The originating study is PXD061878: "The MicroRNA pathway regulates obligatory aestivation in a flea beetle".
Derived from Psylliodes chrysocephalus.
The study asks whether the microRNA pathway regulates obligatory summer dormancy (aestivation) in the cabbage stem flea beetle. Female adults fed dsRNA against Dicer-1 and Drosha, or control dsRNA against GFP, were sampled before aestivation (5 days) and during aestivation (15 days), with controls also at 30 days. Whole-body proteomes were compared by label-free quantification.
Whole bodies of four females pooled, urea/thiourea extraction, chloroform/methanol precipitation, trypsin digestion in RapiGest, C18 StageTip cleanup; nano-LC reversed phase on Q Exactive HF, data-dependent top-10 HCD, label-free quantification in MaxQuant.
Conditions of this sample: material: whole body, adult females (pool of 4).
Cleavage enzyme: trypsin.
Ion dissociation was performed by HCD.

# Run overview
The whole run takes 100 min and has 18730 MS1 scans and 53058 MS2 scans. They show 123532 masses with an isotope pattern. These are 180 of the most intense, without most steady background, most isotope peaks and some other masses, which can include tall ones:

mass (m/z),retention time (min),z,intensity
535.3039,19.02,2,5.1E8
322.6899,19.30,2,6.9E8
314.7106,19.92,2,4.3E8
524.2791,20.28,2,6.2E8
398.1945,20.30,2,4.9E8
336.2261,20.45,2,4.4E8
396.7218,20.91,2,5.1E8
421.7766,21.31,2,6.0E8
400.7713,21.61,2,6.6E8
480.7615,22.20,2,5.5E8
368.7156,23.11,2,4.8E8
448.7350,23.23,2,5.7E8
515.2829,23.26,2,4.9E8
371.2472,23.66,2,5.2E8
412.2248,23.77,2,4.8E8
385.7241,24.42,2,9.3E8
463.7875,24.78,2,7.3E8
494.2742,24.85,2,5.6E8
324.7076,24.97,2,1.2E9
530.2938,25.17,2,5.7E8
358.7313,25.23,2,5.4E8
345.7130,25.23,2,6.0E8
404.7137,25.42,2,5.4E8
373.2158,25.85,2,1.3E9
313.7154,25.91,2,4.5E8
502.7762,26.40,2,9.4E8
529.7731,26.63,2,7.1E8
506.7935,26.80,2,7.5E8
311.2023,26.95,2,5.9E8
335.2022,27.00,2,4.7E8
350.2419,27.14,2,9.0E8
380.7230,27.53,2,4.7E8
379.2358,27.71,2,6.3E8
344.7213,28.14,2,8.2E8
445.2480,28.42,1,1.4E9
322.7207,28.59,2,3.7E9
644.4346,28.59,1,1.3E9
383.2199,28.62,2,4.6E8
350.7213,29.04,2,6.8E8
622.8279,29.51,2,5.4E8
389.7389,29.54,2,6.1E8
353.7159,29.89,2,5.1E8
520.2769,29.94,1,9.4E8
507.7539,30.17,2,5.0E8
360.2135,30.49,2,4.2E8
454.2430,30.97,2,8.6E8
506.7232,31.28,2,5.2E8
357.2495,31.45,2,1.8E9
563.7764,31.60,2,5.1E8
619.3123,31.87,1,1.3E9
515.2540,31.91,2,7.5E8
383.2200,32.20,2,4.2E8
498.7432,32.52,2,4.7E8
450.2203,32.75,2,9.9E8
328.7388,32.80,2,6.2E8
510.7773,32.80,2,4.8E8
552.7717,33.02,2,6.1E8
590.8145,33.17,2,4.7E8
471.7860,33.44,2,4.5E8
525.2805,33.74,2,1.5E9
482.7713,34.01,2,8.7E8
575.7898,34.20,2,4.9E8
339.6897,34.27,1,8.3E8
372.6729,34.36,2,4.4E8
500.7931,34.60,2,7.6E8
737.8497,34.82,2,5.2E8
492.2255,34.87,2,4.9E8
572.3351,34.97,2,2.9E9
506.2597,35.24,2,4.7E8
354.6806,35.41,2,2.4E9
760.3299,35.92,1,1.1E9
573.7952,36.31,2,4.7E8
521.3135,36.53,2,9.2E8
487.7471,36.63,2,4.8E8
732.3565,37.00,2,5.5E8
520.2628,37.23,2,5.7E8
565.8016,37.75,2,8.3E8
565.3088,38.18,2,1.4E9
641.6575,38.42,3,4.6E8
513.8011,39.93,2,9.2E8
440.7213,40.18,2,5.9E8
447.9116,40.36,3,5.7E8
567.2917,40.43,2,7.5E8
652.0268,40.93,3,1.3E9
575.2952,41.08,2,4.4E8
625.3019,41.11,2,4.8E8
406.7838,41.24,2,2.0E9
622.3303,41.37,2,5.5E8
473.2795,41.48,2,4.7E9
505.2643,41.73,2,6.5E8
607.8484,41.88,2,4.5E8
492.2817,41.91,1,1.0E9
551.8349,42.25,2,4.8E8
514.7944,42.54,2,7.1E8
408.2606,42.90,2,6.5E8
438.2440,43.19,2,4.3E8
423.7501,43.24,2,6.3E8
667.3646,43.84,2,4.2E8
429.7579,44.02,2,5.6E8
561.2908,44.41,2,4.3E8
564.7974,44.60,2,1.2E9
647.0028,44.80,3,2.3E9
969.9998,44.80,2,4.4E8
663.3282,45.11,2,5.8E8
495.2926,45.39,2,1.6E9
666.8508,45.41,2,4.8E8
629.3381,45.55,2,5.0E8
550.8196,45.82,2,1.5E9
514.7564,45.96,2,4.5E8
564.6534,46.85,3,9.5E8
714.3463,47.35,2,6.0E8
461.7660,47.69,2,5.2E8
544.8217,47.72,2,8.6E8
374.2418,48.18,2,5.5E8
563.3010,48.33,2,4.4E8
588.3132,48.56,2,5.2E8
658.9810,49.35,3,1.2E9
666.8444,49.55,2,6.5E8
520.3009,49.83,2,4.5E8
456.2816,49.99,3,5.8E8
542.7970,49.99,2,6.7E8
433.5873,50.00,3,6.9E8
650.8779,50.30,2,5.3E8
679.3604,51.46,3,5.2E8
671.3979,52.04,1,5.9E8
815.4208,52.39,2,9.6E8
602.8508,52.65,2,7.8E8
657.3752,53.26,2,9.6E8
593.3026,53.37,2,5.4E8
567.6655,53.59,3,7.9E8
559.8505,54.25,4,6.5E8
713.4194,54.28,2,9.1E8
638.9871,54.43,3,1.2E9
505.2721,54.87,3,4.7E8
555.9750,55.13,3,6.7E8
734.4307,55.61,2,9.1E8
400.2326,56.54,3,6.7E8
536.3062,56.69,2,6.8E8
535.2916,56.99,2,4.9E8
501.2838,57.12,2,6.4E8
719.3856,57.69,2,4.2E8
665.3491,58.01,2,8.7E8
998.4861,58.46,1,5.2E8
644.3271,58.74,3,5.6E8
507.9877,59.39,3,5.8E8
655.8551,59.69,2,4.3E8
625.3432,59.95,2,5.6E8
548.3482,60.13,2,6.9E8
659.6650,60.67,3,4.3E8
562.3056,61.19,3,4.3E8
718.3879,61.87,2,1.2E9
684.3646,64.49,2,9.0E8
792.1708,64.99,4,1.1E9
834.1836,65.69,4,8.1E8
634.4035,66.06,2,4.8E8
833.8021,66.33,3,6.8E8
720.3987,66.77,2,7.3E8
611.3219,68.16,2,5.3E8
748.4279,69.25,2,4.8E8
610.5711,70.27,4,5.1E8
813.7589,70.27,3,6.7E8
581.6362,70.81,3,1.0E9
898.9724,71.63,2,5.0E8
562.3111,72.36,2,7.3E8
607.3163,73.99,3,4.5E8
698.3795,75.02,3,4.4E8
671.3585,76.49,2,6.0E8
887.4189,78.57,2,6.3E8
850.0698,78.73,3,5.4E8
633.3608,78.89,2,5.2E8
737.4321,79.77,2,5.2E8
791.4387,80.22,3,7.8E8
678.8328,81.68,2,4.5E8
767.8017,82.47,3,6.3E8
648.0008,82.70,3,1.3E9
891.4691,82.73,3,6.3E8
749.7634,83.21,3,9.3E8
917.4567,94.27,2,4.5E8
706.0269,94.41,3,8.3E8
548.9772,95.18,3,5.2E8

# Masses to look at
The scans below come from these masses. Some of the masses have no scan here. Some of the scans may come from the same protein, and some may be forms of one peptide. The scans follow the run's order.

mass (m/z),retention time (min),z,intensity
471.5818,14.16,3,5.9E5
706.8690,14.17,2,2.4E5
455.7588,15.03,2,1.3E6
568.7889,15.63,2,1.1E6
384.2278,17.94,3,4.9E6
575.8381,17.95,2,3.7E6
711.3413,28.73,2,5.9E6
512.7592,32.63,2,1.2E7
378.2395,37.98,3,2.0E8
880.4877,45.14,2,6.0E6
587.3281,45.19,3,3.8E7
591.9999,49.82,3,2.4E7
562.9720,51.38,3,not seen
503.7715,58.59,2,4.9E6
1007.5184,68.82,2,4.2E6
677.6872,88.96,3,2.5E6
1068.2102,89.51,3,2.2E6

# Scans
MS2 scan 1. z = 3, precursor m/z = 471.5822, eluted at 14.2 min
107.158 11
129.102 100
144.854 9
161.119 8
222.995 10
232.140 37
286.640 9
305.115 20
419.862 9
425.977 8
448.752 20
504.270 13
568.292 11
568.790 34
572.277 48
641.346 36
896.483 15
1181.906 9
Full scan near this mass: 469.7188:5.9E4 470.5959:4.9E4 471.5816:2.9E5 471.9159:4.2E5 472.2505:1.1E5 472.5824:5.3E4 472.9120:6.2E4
Call: MKQEPVKPQDGR
Probability: 0.85
Competing matches: n/a
Fragment assignments:
| m/z | ion |
|---|---|
| 232.140 | y(2) |
| 286.640 | y(5)^2 |
| 448.752 | y(8)^2 |
| 504.270 | y(9)-18^2 |
| 568.292 | y(10)-18^2 |
| 568.790 | y(10)-17^2 |
| 572.277 | y(5) |
| 641.346 | y(11)^2 |
| 896.483 | y(8) |

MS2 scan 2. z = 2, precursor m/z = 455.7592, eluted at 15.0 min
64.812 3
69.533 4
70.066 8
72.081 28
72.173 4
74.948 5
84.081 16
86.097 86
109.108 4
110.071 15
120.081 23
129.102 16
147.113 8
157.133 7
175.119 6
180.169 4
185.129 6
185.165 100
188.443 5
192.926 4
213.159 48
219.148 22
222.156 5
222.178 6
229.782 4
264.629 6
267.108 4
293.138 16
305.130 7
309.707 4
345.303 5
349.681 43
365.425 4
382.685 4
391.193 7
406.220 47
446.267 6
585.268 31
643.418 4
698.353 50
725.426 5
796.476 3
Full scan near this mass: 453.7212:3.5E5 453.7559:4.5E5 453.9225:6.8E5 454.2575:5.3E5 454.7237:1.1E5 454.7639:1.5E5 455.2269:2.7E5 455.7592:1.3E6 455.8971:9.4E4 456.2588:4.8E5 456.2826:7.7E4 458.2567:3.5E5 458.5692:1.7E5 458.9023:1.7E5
Call: none found

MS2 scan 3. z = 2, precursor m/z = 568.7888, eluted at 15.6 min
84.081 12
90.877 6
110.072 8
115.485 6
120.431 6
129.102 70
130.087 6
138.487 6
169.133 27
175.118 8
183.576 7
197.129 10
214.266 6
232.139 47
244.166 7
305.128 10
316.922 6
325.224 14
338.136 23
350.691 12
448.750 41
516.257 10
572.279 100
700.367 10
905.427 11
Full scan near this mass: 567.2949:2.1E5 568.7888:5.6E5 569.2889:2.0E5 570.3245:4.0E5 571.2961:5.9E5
Compared with scan 1, this peptide measures about 276.16 Da lighter. The peaks in common include that scan's y(2), y(5) and y(8)^2.
Call: (-17.03)-QEPVKPQDGR
Probability: 0.90
Competing matches: n/a
Fragment assignments:
| m/z | ion |
|---|---|
| 84.081 | imm(K-17) |
| 169.133 | int. PV-28 |
| 175.118 | y(1) |
| 197.129 | int. PV |
| 232.139 | y(2) |
| 325.224 | int. PVK |
| 338.136 | b(3) |
| 350.691 | y(6)^2 |
| 448.750 | y(8)^2 |
| 572.279 | y(5) |
| 700.367 | y(6) |
| 905.427 | b(8) |

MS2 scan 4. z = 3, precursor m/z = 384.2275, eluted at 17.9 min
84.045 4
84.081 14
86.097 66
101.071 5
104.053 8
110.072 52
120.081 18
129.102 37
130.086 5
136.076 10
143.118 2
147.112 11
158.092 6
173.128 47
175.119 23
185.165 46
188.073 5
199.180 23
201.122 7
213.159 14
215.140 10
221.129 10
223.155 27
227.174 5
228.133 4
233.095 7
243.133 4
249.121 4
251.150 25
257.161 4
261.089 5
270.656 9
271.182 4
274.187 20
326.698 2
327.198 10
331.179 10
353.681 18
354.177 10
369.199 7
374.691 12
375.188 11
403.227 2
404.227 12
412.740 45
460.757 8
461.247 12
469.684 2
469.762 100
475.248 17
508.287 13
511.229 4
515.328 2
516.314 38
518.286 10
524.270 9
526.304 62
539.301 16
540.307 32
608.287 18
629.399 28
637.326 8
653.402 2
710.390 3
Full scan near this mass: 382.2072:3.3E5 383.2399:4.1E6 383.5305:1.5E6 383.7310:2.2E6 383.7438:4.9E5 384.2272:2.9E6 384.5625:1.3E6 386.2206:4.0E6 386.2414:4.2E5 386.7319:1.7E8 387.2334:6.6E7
Call: VLNPGERPIR
Probability: 0.85
Competing matches: n/a
Fragment assignments:
| m/z | ion |
|---|---|
| 84.045 | imm(E-18) |
| 86.097 | imm(L/I) |
| 158.092 | y(1)-17 |
| 175.119 | y(1) |
| 185.165 | a(2) |
| 213.159 | b(2) |
| 271.182 | y(4)^2 |
| 326.698 | y(5)-18^2 |
| 404.227 | y(7)-17^2 |
| 412.740 | y(7)^2 |
| 460.757 | y(8)-18^2 |
| 461.247 | y(8)-17^2 |
| 469.762 | y(8)^2 |
| 526.304 | y(9)^2 |
| 710.390 | y(6)-17 |

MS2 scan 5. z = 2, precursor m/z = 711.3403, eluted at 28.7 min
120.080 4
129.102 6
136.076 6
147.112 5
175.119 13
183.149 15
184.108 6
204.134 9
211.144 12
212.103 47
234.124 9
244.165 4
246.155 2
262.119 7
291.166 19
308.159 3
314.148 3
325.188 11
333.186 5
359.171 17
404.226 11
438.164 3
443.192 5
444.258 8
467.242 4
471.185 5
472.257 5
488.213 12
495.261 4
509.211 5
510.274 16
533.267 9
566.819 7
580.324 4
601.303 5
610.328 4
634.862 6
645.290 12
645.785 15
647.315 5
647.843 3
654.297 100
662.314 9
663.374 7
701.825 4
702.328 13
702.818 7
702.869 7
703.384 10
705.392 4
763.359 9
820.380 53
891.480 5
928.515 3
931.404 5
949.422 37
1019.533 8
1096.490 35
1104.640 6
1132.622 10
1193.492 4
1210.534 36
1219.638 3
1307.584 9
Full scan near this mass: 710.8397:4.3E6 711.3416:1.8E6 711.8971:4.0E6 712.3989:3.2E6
Call: IPNFEGTEEASAR picked at isotope +1
Probability: 0.99
Competing matches: n/a
Fragment assignments:
| m/z | ion |
|---|---|
| 120.080 | imm(F) |
| 175.119 | y(1) |
| 183.149 | a(2) |
| 184.108 | int. PN-28 |
| 211.144 | b(2) |
| 212.103 | int. PN |
| 234.124 | int. NF-28 |
| 246.155 | y(2) |
| 262.119 | int. NF |
| 308.159 | b(3)-17 |
| 325.188 | b(3) |
| 333.186 | y(3) |
| 359.171 | int. PNF |
| 404.226 | y(4) |
| 444.258 | a(4) |
| 472.257 | b(4) |
| 488.213 | int. PNFE |
| 533.267 | y(5) |
| 601.303 | b(5) |
| 645.290 | y(6)-17 |
| 645.785 | y(12)-17^2 |
| 654.297 | y(12)^2 |
| 662.314 | y(6) |
| 701.825 | parent-18^2 |
| 702.328 | parent-17^2 |
| 763.359 | y(7) |
| 820.380 | y(8) |
| 931.404 | y(9)-18 |
| 949.422 | y(9) |
| 1096.490 | y(10) |
| 1193.492 | y(11)-17 |
| 1210.534 | y(11) |
| 1307.584 | y(12) |

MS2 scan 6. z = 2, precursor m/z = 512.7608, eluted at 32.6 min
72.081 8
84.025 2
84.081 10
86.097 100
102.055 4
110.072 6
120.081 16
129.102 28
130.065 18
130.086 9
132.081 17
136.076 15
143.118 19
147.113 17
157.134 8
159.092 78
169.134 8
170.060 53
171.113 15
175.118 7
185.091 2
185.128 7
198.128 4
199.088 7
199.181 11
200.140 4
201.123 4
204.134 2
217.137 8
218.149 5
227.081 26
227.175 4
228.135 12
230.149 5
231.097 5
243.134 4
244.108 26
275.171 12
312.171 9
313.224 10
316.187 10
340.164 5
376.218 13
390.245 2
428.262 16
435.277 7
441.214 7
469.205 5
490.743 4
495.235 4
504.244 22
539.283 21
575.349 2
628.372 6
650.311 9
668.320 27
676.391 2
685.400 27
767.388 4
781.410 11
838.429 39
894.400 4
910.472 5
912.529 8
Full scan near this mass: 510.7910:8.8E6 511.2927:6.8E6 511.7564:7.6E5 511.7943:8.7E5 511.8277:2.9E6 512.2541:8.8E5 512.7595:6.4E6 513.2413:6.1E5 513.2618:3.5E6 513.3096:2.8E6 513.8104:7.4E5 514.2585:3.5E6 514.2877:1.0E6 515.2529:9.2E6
Call: WGIEYTGAK
Probability: 0.99
Competing matches: n/a
Fragment assignments:
| m/z | ion |
|---|---|
| 84.081 | imm(K-17) |
| 86.097 | imm(L/I) |
| 102.055 | imm(E) |
| 129.102 | y(1)-18 |
| 130.086 | y(1)-17 |
| 136.076 | imm(Y) |
| 143.118 | int. GI-28 |
| 147.113 | y(1) |
| 159.092 | imm(W) |
| 171.113 | int. GI |
| 200.140 | y(2)-18 |
| 201.123 | y(2)-17 |
| 218.149 | y(2) |
| 243.134 | int. IE |
| 244.108 | b(2) |
| 275.171 | y(3) |
| 376.218 | y(4) |
| 504.244 | parent-17^2 |
| 539.283 | y(5) |
| 650.311 | y(6)-18 |
| 668.320 | y(6) |
| 781.410 | y(7) |
| 838.429 | y(8) |

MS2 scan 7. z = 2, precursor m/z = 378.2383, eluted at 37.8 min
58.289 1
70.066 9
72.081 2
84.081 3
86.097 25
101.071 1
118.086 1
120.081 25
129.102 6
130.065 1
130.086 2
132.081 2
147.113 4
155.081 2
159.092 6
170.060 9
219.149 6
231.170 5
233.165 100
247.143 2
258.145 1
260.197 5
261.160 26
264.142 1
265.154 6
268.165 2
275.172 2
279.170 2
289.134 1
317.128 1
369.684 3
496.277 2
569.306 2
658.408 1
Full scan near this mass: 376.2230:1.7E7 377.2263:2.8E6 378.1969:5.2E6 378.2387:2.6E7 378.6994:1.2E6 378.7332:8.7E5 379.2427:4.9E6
Call: PGLLDLK
Probability: 0.85
Competing matches: n/a
Fragment assignments:
| m/z | ion |
|---|---|
| 70.066 | imm(P) |
| 84.081 | imm(K-17) |
| 86.097 | imm(L/I) |
| 129.102 | y(1)-18 |
| 130.086 | y(1)-17 |
| 147.113 | y(1) |
| 155.081 | b(2) |
| 260.197 | y(2) |
| 268.165 | b(3) |
| 496.277 | b(5) |
| 658.408 | y(6) |

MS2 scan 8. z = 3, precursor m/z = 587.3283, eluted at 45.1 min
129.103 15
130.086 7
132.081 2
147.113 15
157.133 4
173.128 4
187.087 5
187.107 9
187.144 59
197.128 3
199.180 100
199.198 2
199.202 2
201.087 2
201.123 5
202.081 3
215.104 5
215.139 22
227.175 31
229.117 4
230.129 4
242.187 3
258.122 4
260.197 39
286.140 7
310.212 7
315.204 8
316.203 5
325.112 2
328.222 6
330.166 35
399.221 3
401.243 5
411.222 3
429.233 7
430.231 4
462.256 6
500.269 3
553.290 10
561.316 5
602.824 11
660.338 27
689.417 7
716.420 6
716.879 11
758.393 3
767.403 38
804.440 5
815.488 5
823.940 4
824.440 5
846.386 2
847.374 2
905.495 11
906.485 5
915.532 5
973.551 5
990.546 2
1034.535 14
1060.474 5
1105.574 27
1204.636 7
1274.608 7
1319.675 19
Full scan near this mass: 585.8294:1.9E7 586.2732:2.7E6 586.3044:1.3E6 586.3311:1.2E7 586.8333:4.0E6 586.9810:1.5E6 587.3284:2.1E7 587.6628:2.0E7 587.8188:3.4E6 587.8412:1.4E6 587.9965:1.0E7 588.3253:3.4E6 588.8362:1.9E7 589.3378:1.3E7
Call: IITIDVAETDKVSDLK
Probability: 0.99
Competing matches: n/a
Fragment assignments:
| m/z | ion |
|---|---|
| 129.103 | y(1)-18 |
| 130.086 | y(1)-17 |
| 147.113 | y(1) |
| 187.107 | int. VS |
| 187.144 | int. IT-28 |
| 197.128 | int. IT-18 |
| 199.180 | a(2) |
| 201.087 | int. AE |
| 201.123 | int. ID-28 |
| 215.104 | int. DV |
| 215.139 | int. IT |
| 227.175 | b(2) |
| 229.117 | int. ID |
| 242.187 | y(2)-18 |
| 260.197 | y(2) |
| 286.140 | int. DVA |
| 310.212 | b(3)-18 |
| 315.204 | int. KVS |
| 328.222 | b(3) |
| 330.166 | int. TID |
| 399.221 | int. IDVA |
| 429.233 | int. TIDV |
| 430.231 | int. DKVS |
| 462.256 | y(4) |
| 553.290 | y(10)^2 |
| 602.824 | y(11)^2 |
| 660.338 | y(12)^2 |
| 689.417 | y(6) |
| 716.879 | y(13)^2 |
| 758.393 | y(14)-18^2 |
| 767.403 | y(14)^2 |
| 804.440 | y(7) |
| 823.940 | y(15)^2 |
| 824.440 | y(15)^2 13C |
| 905.495 | y(8) |
| 1034.535 | y(9) |
| 1105.574 | y(10) |
| 1204.636 | y(11) |
| 1319.675 | y(12) |

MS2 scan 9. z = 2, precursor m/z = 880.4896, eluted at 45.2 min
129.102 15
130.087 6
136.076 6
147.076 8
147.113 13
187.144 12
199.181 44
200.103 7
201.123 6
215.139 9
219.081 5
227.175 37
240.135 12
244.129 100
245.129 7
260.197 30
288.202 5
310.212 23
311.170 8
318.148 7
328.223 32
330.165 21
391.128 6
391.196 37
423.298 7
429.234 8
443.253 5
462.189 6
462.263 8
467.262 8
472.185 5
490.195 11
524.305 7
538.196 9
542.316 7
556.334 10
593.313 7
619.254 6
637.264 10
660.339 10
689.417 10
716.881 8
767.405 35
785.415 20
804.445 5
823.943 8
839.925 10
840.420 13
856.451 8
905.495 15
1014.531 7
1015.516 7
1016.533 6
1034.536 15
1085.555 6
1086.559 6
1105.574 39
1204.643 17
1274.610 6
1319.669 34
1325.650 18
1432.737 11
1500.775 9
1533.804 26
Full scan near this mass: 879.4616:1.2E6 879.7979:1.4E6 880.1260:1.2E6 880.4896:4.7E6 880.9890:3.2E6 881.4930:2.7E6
The same neutral mass as scan 8, in a different charge state and at about the same time. Recurring here: scan 8's y(9), y(10), y(11), y(12), y(12)^2, y(13)^2, y(14)^2 and y(15)^2.
Call: IITIDVAETDKVSDLK
Probability: 0.99
Competing matches: n/a
Fragment assignments:
| m/z | ion |
|---|---|
| 129.102 | y(1)-18 |
| 130.087 | y(1)-17 |
| 147.113 | y(1) |
| 187.144 | int. IT-28 |
| 199.181 | a(2) |
| 215.139 | int. IT |
| 227.175 | b(2) |
| 244.129 | int. DK |
| 260.197 | y(2) |
| 310.212 | b(3)-18 |
| 328.223 | b(3) |
| 330.165 | int. TID |
| 423.298 | b(4)-18 |
| 429.234 | int. TIDV |
| 443.253 | int. ITID |
| 556.334 | b(5) |
| 660.339 | y(12)^2 |
| 689.417 | y(6) |
| 716.881 | y(13)^2 |
| 767.405 | y(14)^2 |
| 804.445 | y(7) |
| 823.943 | y(15)^2 |
| 905.495 | y(8) |
| 1016.533 | y(9)-18 |
| 1034.536 | y(9) |
| 1105.574 | y(10) |
| 1204.643 | y(11) |
| 1319.669 | y(12) |
| 1500.775 | b(14) |
| 1533.804 | y(14) |

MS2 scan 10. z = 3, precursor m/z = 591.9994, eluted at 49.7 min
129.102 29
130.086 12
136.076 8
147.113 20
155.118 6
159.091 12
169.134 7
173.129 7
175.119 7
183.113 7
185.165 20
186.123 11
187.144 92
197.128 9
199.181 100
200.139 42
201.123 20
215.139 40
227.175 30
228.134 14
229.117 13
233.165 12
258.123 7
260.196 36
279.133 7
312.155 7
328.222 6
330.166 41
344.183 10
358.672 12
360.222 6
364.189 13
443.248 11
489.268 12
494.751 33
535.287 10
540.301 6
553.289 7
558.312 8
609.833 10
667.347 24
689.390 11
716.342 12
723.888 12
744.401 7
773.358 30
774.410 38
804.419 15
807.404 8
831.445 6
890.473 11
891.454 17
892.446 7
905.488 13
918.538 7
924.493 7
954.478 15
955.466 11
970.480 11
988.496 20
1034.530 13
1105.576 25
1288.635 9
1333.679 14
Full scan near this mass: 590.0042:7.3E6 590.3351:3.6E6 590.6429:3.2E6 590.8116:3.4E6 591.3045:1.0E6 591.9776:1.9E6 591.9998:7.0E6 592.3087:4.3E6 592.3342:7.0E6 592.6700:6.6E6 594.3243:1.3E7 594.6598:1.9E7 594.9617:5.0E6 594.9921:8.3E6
Call: no peptide assigned

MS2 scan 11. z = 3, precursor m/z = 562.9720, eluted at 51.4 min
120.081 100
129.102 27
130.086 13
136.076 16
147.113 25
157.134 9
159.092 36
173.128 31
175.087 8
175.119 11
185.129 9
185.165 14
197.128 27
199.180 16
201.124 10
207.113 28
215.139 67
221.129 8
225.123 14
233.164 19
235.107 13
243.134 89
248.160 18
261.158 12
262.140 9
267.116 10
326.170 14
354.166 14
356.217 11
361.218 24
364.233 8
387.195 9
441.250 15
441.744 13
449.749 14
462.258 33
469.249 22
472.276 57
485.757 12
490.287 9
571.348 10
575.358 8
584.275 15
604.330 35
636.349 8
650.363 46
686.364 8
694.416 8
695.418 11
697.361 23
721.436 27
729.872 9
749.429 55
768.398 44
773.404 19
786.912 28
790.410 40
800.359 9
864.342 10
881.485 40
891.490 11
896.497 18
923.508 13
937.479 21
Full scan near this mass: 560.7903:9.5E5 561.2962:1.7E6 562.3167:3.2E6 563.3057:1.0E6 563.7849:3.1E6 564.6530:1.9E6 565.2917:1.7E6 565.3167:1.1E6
Call: LPRPEGVFWNELTK picked at isotope +1
Probability: 0.99
Competing matches: n/a
Fragment assignments:
| m/z | ion |
|---|---|
| 120.081 | imm(F) |
| 129.102 | y(1)-18 |
| 130.086 | y(1)-17 |
| 147.113 | y(1) |
| 159.092 | imm(W) |
| 175.119 | b(3)-18^2 |
| 248.160 | y(2) |
| 387.195 | y(6)-17^2 |
| 472.276 | y(4)-18 |
| 490.287 | y(4) |
| 604.330 | y(5) |
| 636.349 | int. PRPEGV |
| 650.363 | b(6) |
| 721.436 | a(7) |
| 729.872 | y(12)-17^2 |
| 749.429 | b(7) |
| 786.912 | y(13)^2 |
| 790.410 | y(6) |
| 896.497 | b(8) |
| 937.479 | y(7) |

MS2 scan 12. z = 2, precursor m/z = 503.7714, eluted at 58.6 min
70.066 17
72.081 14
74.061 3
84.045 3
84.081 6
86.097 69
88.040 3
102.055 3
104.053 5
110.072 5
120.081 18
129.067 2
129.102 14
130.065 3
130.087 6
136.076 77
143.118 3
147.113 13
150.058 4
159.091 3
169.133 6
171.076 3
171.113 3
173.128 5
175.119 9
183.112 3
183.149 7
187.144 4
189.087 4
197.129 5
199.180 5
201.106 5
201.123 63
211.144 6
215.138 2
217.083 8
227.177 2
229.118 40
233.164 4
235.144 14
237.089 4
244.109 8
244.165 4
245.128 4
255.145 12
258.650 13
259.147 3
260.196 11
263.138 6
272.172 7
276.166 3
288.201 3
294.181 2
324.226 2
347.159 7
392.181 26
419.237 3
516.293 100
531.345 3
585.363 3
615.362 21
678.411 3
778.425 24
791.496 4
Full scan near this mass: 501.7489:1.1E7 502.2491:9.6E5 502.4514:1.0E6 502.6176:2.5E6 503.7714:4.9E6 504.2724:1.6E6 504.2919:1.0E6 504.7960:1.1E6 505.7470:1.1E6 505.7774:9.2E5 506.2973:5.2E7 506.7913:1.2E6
Call: DLYVPFPR
Probability: 0.99
Competing matches: n/a
Fragment assignments:
| m/z | ion |
|---|---|
| 70.066 | imm(P) |
| 72.081 | imm(V) |
| 86.097 | imm(L/I) |
| 88.040 | a(1) |
| 120.081 | imm(F) |
| 136.076 | imm(Y) |
| 169.133 | int. VP-28 |
| 175.119 | y(1) |
| 197.129 | int. VP |
| 201.123 | a(2) |
| 229.118 | b(2) |
| 235.144 | int. YV-28 |
| 245.128 | int. PF |
| 255.145 | y(2)-17 |
| 258.650 | y(4)^2 |
| 263.138 | int. YV |
| 272.172 | y(2) |
| 392.181 | b(3) |
| 419.237 | y(3) |
| 516.293 | y(4) |
| 615.362 | y(5) |
| 778.425 | y(6) |

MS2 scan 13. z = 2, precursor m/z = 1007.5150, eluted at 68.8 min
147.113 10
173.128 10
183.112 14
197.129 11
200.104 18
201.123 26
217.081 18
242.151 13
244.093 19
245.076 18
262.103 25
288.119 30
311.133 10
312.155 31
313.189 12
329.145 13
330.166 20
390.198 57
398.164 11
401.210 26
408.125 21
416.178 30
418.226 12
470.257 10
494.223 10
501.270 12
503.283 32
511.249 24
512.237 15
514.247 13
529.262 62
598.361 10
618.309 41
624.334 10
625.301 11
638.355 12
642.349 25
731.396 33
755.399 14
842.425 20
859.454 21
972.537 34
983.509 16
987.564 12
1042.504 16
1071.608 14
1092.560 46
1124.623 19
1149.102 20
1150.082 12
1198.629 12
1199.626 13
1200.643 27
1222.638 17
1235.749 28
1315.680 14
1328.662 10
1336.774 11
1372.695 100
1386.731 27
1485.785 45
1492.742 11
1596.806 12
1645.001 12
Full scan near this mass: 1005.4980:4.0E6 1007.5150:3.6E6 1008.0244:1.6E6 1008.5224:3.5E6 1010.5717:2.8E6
Call: ISEAQIGDEVLQLDLKQD
Probability: 0.90
Competing matches: n/a
Fragment assignments:
| m/z | ion |
|---|---|
| 173.128 | a(2) |
| 183.112 | b(2)-18 |
| 200.104 | int. AQ |
| 201.123 | b(2) |
| 217.081 | int. SE |
| 242.151 | int. QI |
| 244.093 | y(2)-18 |
| 245.076 | y(2)-17 |
| 262.103 | y(2) |
| 288.119 | int. SEA |
| 311.133 | int. EAQ-18 |
| 312.155 | b(3)-18 |
| 313.189 | int. AQI |
| 329.145 | int. EAQ |
| 330.166 | b(3) |
| 390.198 | y(3) |
| 401.210 | b(4) |
| 416.178 | int. SEAQ |
| 501.270 | a(5) |
| 503.283 | y(4) |
| 511.249 | b(5)-18 |
| 512.237 | b(5)-17 |
| 529.262 | b(5) |
| 618.309 | y(5) |
| 624.334 | b(6)-18 |
| 642.349 | b(6) |
| 731.396 | y(6) |
| 842.425 | y(7)-17 |
| 859.454 | y(7) |
| 972.537 | y(8) |
| 1042.504 | b(10) |
| 1071.608 | y(9) |
| 1200.643 | y(10) |
| 1315.680 | y(11) |
| 1372.695 | y(12) |
| 1485.785 | y(13) |
| 1596.806 | y(14)-17 |

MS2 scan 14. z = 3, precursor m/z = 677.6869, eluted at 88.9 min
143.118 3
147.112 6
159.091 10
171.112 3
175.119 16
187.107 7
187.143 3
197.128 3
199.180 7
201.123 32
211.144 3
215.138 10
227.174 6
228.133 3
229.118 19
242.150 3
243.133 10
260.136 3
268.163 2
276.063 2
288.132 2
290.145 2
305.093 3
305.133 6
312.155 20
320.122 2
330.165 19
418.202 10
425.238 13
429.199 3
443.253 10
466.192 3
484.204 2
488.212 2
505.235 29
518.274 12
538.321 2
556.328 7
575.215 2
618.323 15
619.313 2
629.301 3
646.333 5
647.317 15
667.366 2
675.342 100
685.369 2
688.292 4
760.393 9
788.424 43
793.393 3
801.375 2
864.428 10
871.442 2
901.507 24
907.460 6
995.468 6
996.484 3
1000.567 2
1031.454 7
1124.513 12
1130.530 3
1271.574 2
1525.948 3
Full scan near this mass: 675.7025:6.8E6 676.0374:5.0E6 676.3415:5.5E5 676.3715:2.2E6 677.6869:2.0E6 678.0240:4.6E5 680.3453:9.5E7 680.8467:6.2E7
Call: DLTLLEADC(+57.02)VLLGLSQDR
Probability: 0.99
Competing matches: n/a
Fragment assignments:
| m/z | ion |
|---|---|
| 143.118 | int. LG-28 |
| 171.112 | int. LG |
| 175.119 | y(1) |
| 187.143 | int. LT-28 |
| 197.128 | int. LT-18 |
| 199.180 | int. LL-28 |
| 201.123 | a(2) |
| 215.138 | int. LT |
| 227.174 | int. LL |
| 229.118 | b(2) |
| 243.133 | int. LE |
| 276.063 | int. DC(+57.02) |
| 290.145 | y(2) |
| 312.155 | b(3)-18 |
| 330.165 | b(3) |
| 418.202 | y(3) |
| 425.238 | b(4)-18 |
| 429.199 | int. LEAD |
| 443.253 | b(4) |
| 488.212 | y(4)-17 |
| 505.235 | y(4) |
| 538.321 | b(5)-18 |
| 556.328 | b(5) |
| 618.323 | y(5) |
| 667.366 | b(6)-18 |
| 675.342 | y(6) |
| 685.369 | b(6) |
| 788.424 | y(7) |
| 871.442 | b(8) |
| 901.507 | y(8) |
| 1000.567 | y(9) |
| 1031.454 | b(9) |
| 1130.530 | b(10) |

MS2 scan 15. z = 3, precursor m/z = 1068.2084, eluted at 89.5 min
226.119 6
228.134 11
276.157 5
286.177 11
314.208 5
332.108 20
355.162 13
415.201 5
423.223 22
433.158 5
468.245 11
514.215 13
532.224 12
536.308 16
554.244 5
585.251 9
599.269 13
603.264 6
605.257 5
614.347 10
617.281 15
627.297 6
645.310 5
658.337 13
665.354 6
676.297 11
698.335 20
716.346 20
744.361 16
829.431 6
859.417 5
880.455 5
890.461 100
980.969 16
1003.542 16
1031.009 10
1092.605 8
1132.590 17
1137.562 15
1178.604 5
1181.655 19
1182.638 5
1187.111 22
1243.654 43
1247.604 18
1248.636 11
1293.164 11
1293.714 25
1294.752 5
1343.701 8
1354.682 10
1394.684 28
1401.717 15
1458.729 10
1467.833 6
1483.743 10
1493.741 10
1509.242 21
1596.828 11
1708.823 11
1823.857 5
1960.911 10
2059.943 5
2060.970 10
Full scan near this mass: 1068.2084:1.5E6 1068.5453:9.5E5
Call: AITDDTVIVTIVHDSQVFDELPQELFEK picked at isotope +1
Probability: 0.99
Competing matches: n/a
Fragment assignments:
| m/z | ion |
|---|---|
| 226.119 | int. PQ |
| 228.134 | int. QV |
| 276.157 | y(2) |
| 286.177 | b(3) |
| 314.208 | int. TVI |
| 332.108 | int. TDD |
| 355.162 | int. PQE |
| 423.223 | y(3) |
| 433.158 | int. TDDT |
| 468.245 | int. ELPQ |
| 536.308 | y(4) |
| 599.269 | b(6)-18 |
| 617.281 | b(6) |
| 665.354 | y(5) |
| 698.335 | b(7)-18 |
| 716.346 | b(7) |
| 744.361 | int. PQELFE |
| 829.431 | b(8) |
| 890.461 | y(7) |
| 980.969 | y(16)^2 |
| 1003.542 | y(8) |
| 1132.590 | y(9) |
| 1137.562 | y(19)^2 |
| 1178.604 | y(20)-17^2 |
| 1187.111 | y(20)^2 |
| 1243.654 | y(21)^2 |
| 1247.604 | y(10) |
| 1293.164 | y(22)^2 |
| 1343.701 | y(23)^2 |
| 1394.684 | y(11) |
| 1458.729 | y(25)^2 |
| 1493.741 | y(12) |
| 1509.242 | y(26)^2 |
| 1708.823 | y(14) |
| 1823.857 | y(15) |
| 1960.911 | y(16) |

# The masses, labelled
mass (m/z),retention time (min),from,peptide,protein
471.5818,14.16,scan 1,MKQEPVKPQDGR,Ras-like GTP-binding protein Rho1 (A0A9P0CNA3)
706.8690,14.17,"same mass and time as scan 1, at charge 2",MKQEPVKPQDGR,Ras-like GTP-binding protein Rho1 (A0A9P0CNA3)
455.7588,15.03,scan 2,unknown,-
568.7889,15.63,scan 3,(-17.03)-QEPVKPQDGR,Ras-like GTP-binding protein Rho1 (A0A9P0CNA3)
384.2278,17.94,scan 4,VLNPGERPIR,Methenyltetrahydrofolate synthase domain-containing protein (A0A9P0GL22)
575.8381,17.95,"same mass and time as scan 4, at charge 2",VLNPGERPIR,Methenyltetrahydrofolate synthase domain-containing protein (A0A9P0GL22)
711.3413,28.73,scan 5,IPNFEGTEEASAR picked at isotope +1,Methenyltetrahydrofolate synthase domain-containing protein (A0A9P0GL22)
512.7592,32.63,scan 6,WGIEYTGAK,Methenyltetrahydrofolate synthase domain-containing protein (A0A9P0GL22)
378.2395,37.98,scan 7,PGLLDLK,-
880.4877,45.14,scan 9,IITIDVAETDKVSDLK,Ubiquitin-like domain-containing protein (A0A9P0GA22)
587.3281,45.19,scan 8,IITIDVAETDKVSDLK,Ubiquitin-like domain-containing protein (A0A9P0GA22)
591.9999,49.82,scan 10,unknown,-
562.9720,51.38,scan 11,LPRPEGVFWNELTK picked at isotope +1,Methenyltetrahydrofolate synthase domain-containing protein (A0A9P0GL22)
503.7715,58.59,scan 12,DLYVPFPR,Methenyltetrahydrofolate synthase domain-containing protein (A0A9P0GL22)
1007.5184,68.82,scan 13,ISEAQIGDEVLQLDLKQD,Ubiquitin-like domain-containing protein (A0A9P0GA22)
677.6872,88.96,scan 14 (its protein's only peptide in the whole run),DLTLLEADC(+57.02)VLLGLSQDR,Mitochondrial ribosomal protein S28 (A0A9P0D3Q5) (rests on one peptide)
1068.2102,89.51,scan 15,AITDDTVIVTIVHDSQVFDELPQELFEK picked at isotope +1,Methenyltetrahydrofolate synthase domain-containing protein (A0A9P0GL22)

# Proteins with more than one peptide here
- Scans 1 and 3: 2 peptides of Ras-like GTP-binding protein Rho1 (PSYICH_LOCUS2290, A0A9P0CNA3). These scans cover residues 149-160 of its 207 residues.
- Scans 4, 5, 6, 11, 12 and 15: 6 peptides of Methenyltetrahydrofolate synthase domain-containing protein (PSYICH_LOCUS15540, A0A9P0GL22). These scans cover residues 44-56, 90-97, 121-129, 174-201, 222-235 and 262-271 of its 444 residues.
- Scans 8, 9 and 13: 2 peptides of Ubiquitin-like domain-containing protein (PSYICH_LOCUS4333, A0A9P0GA22). These scans cover residues 13-28 and 57-74 of its 74 residues.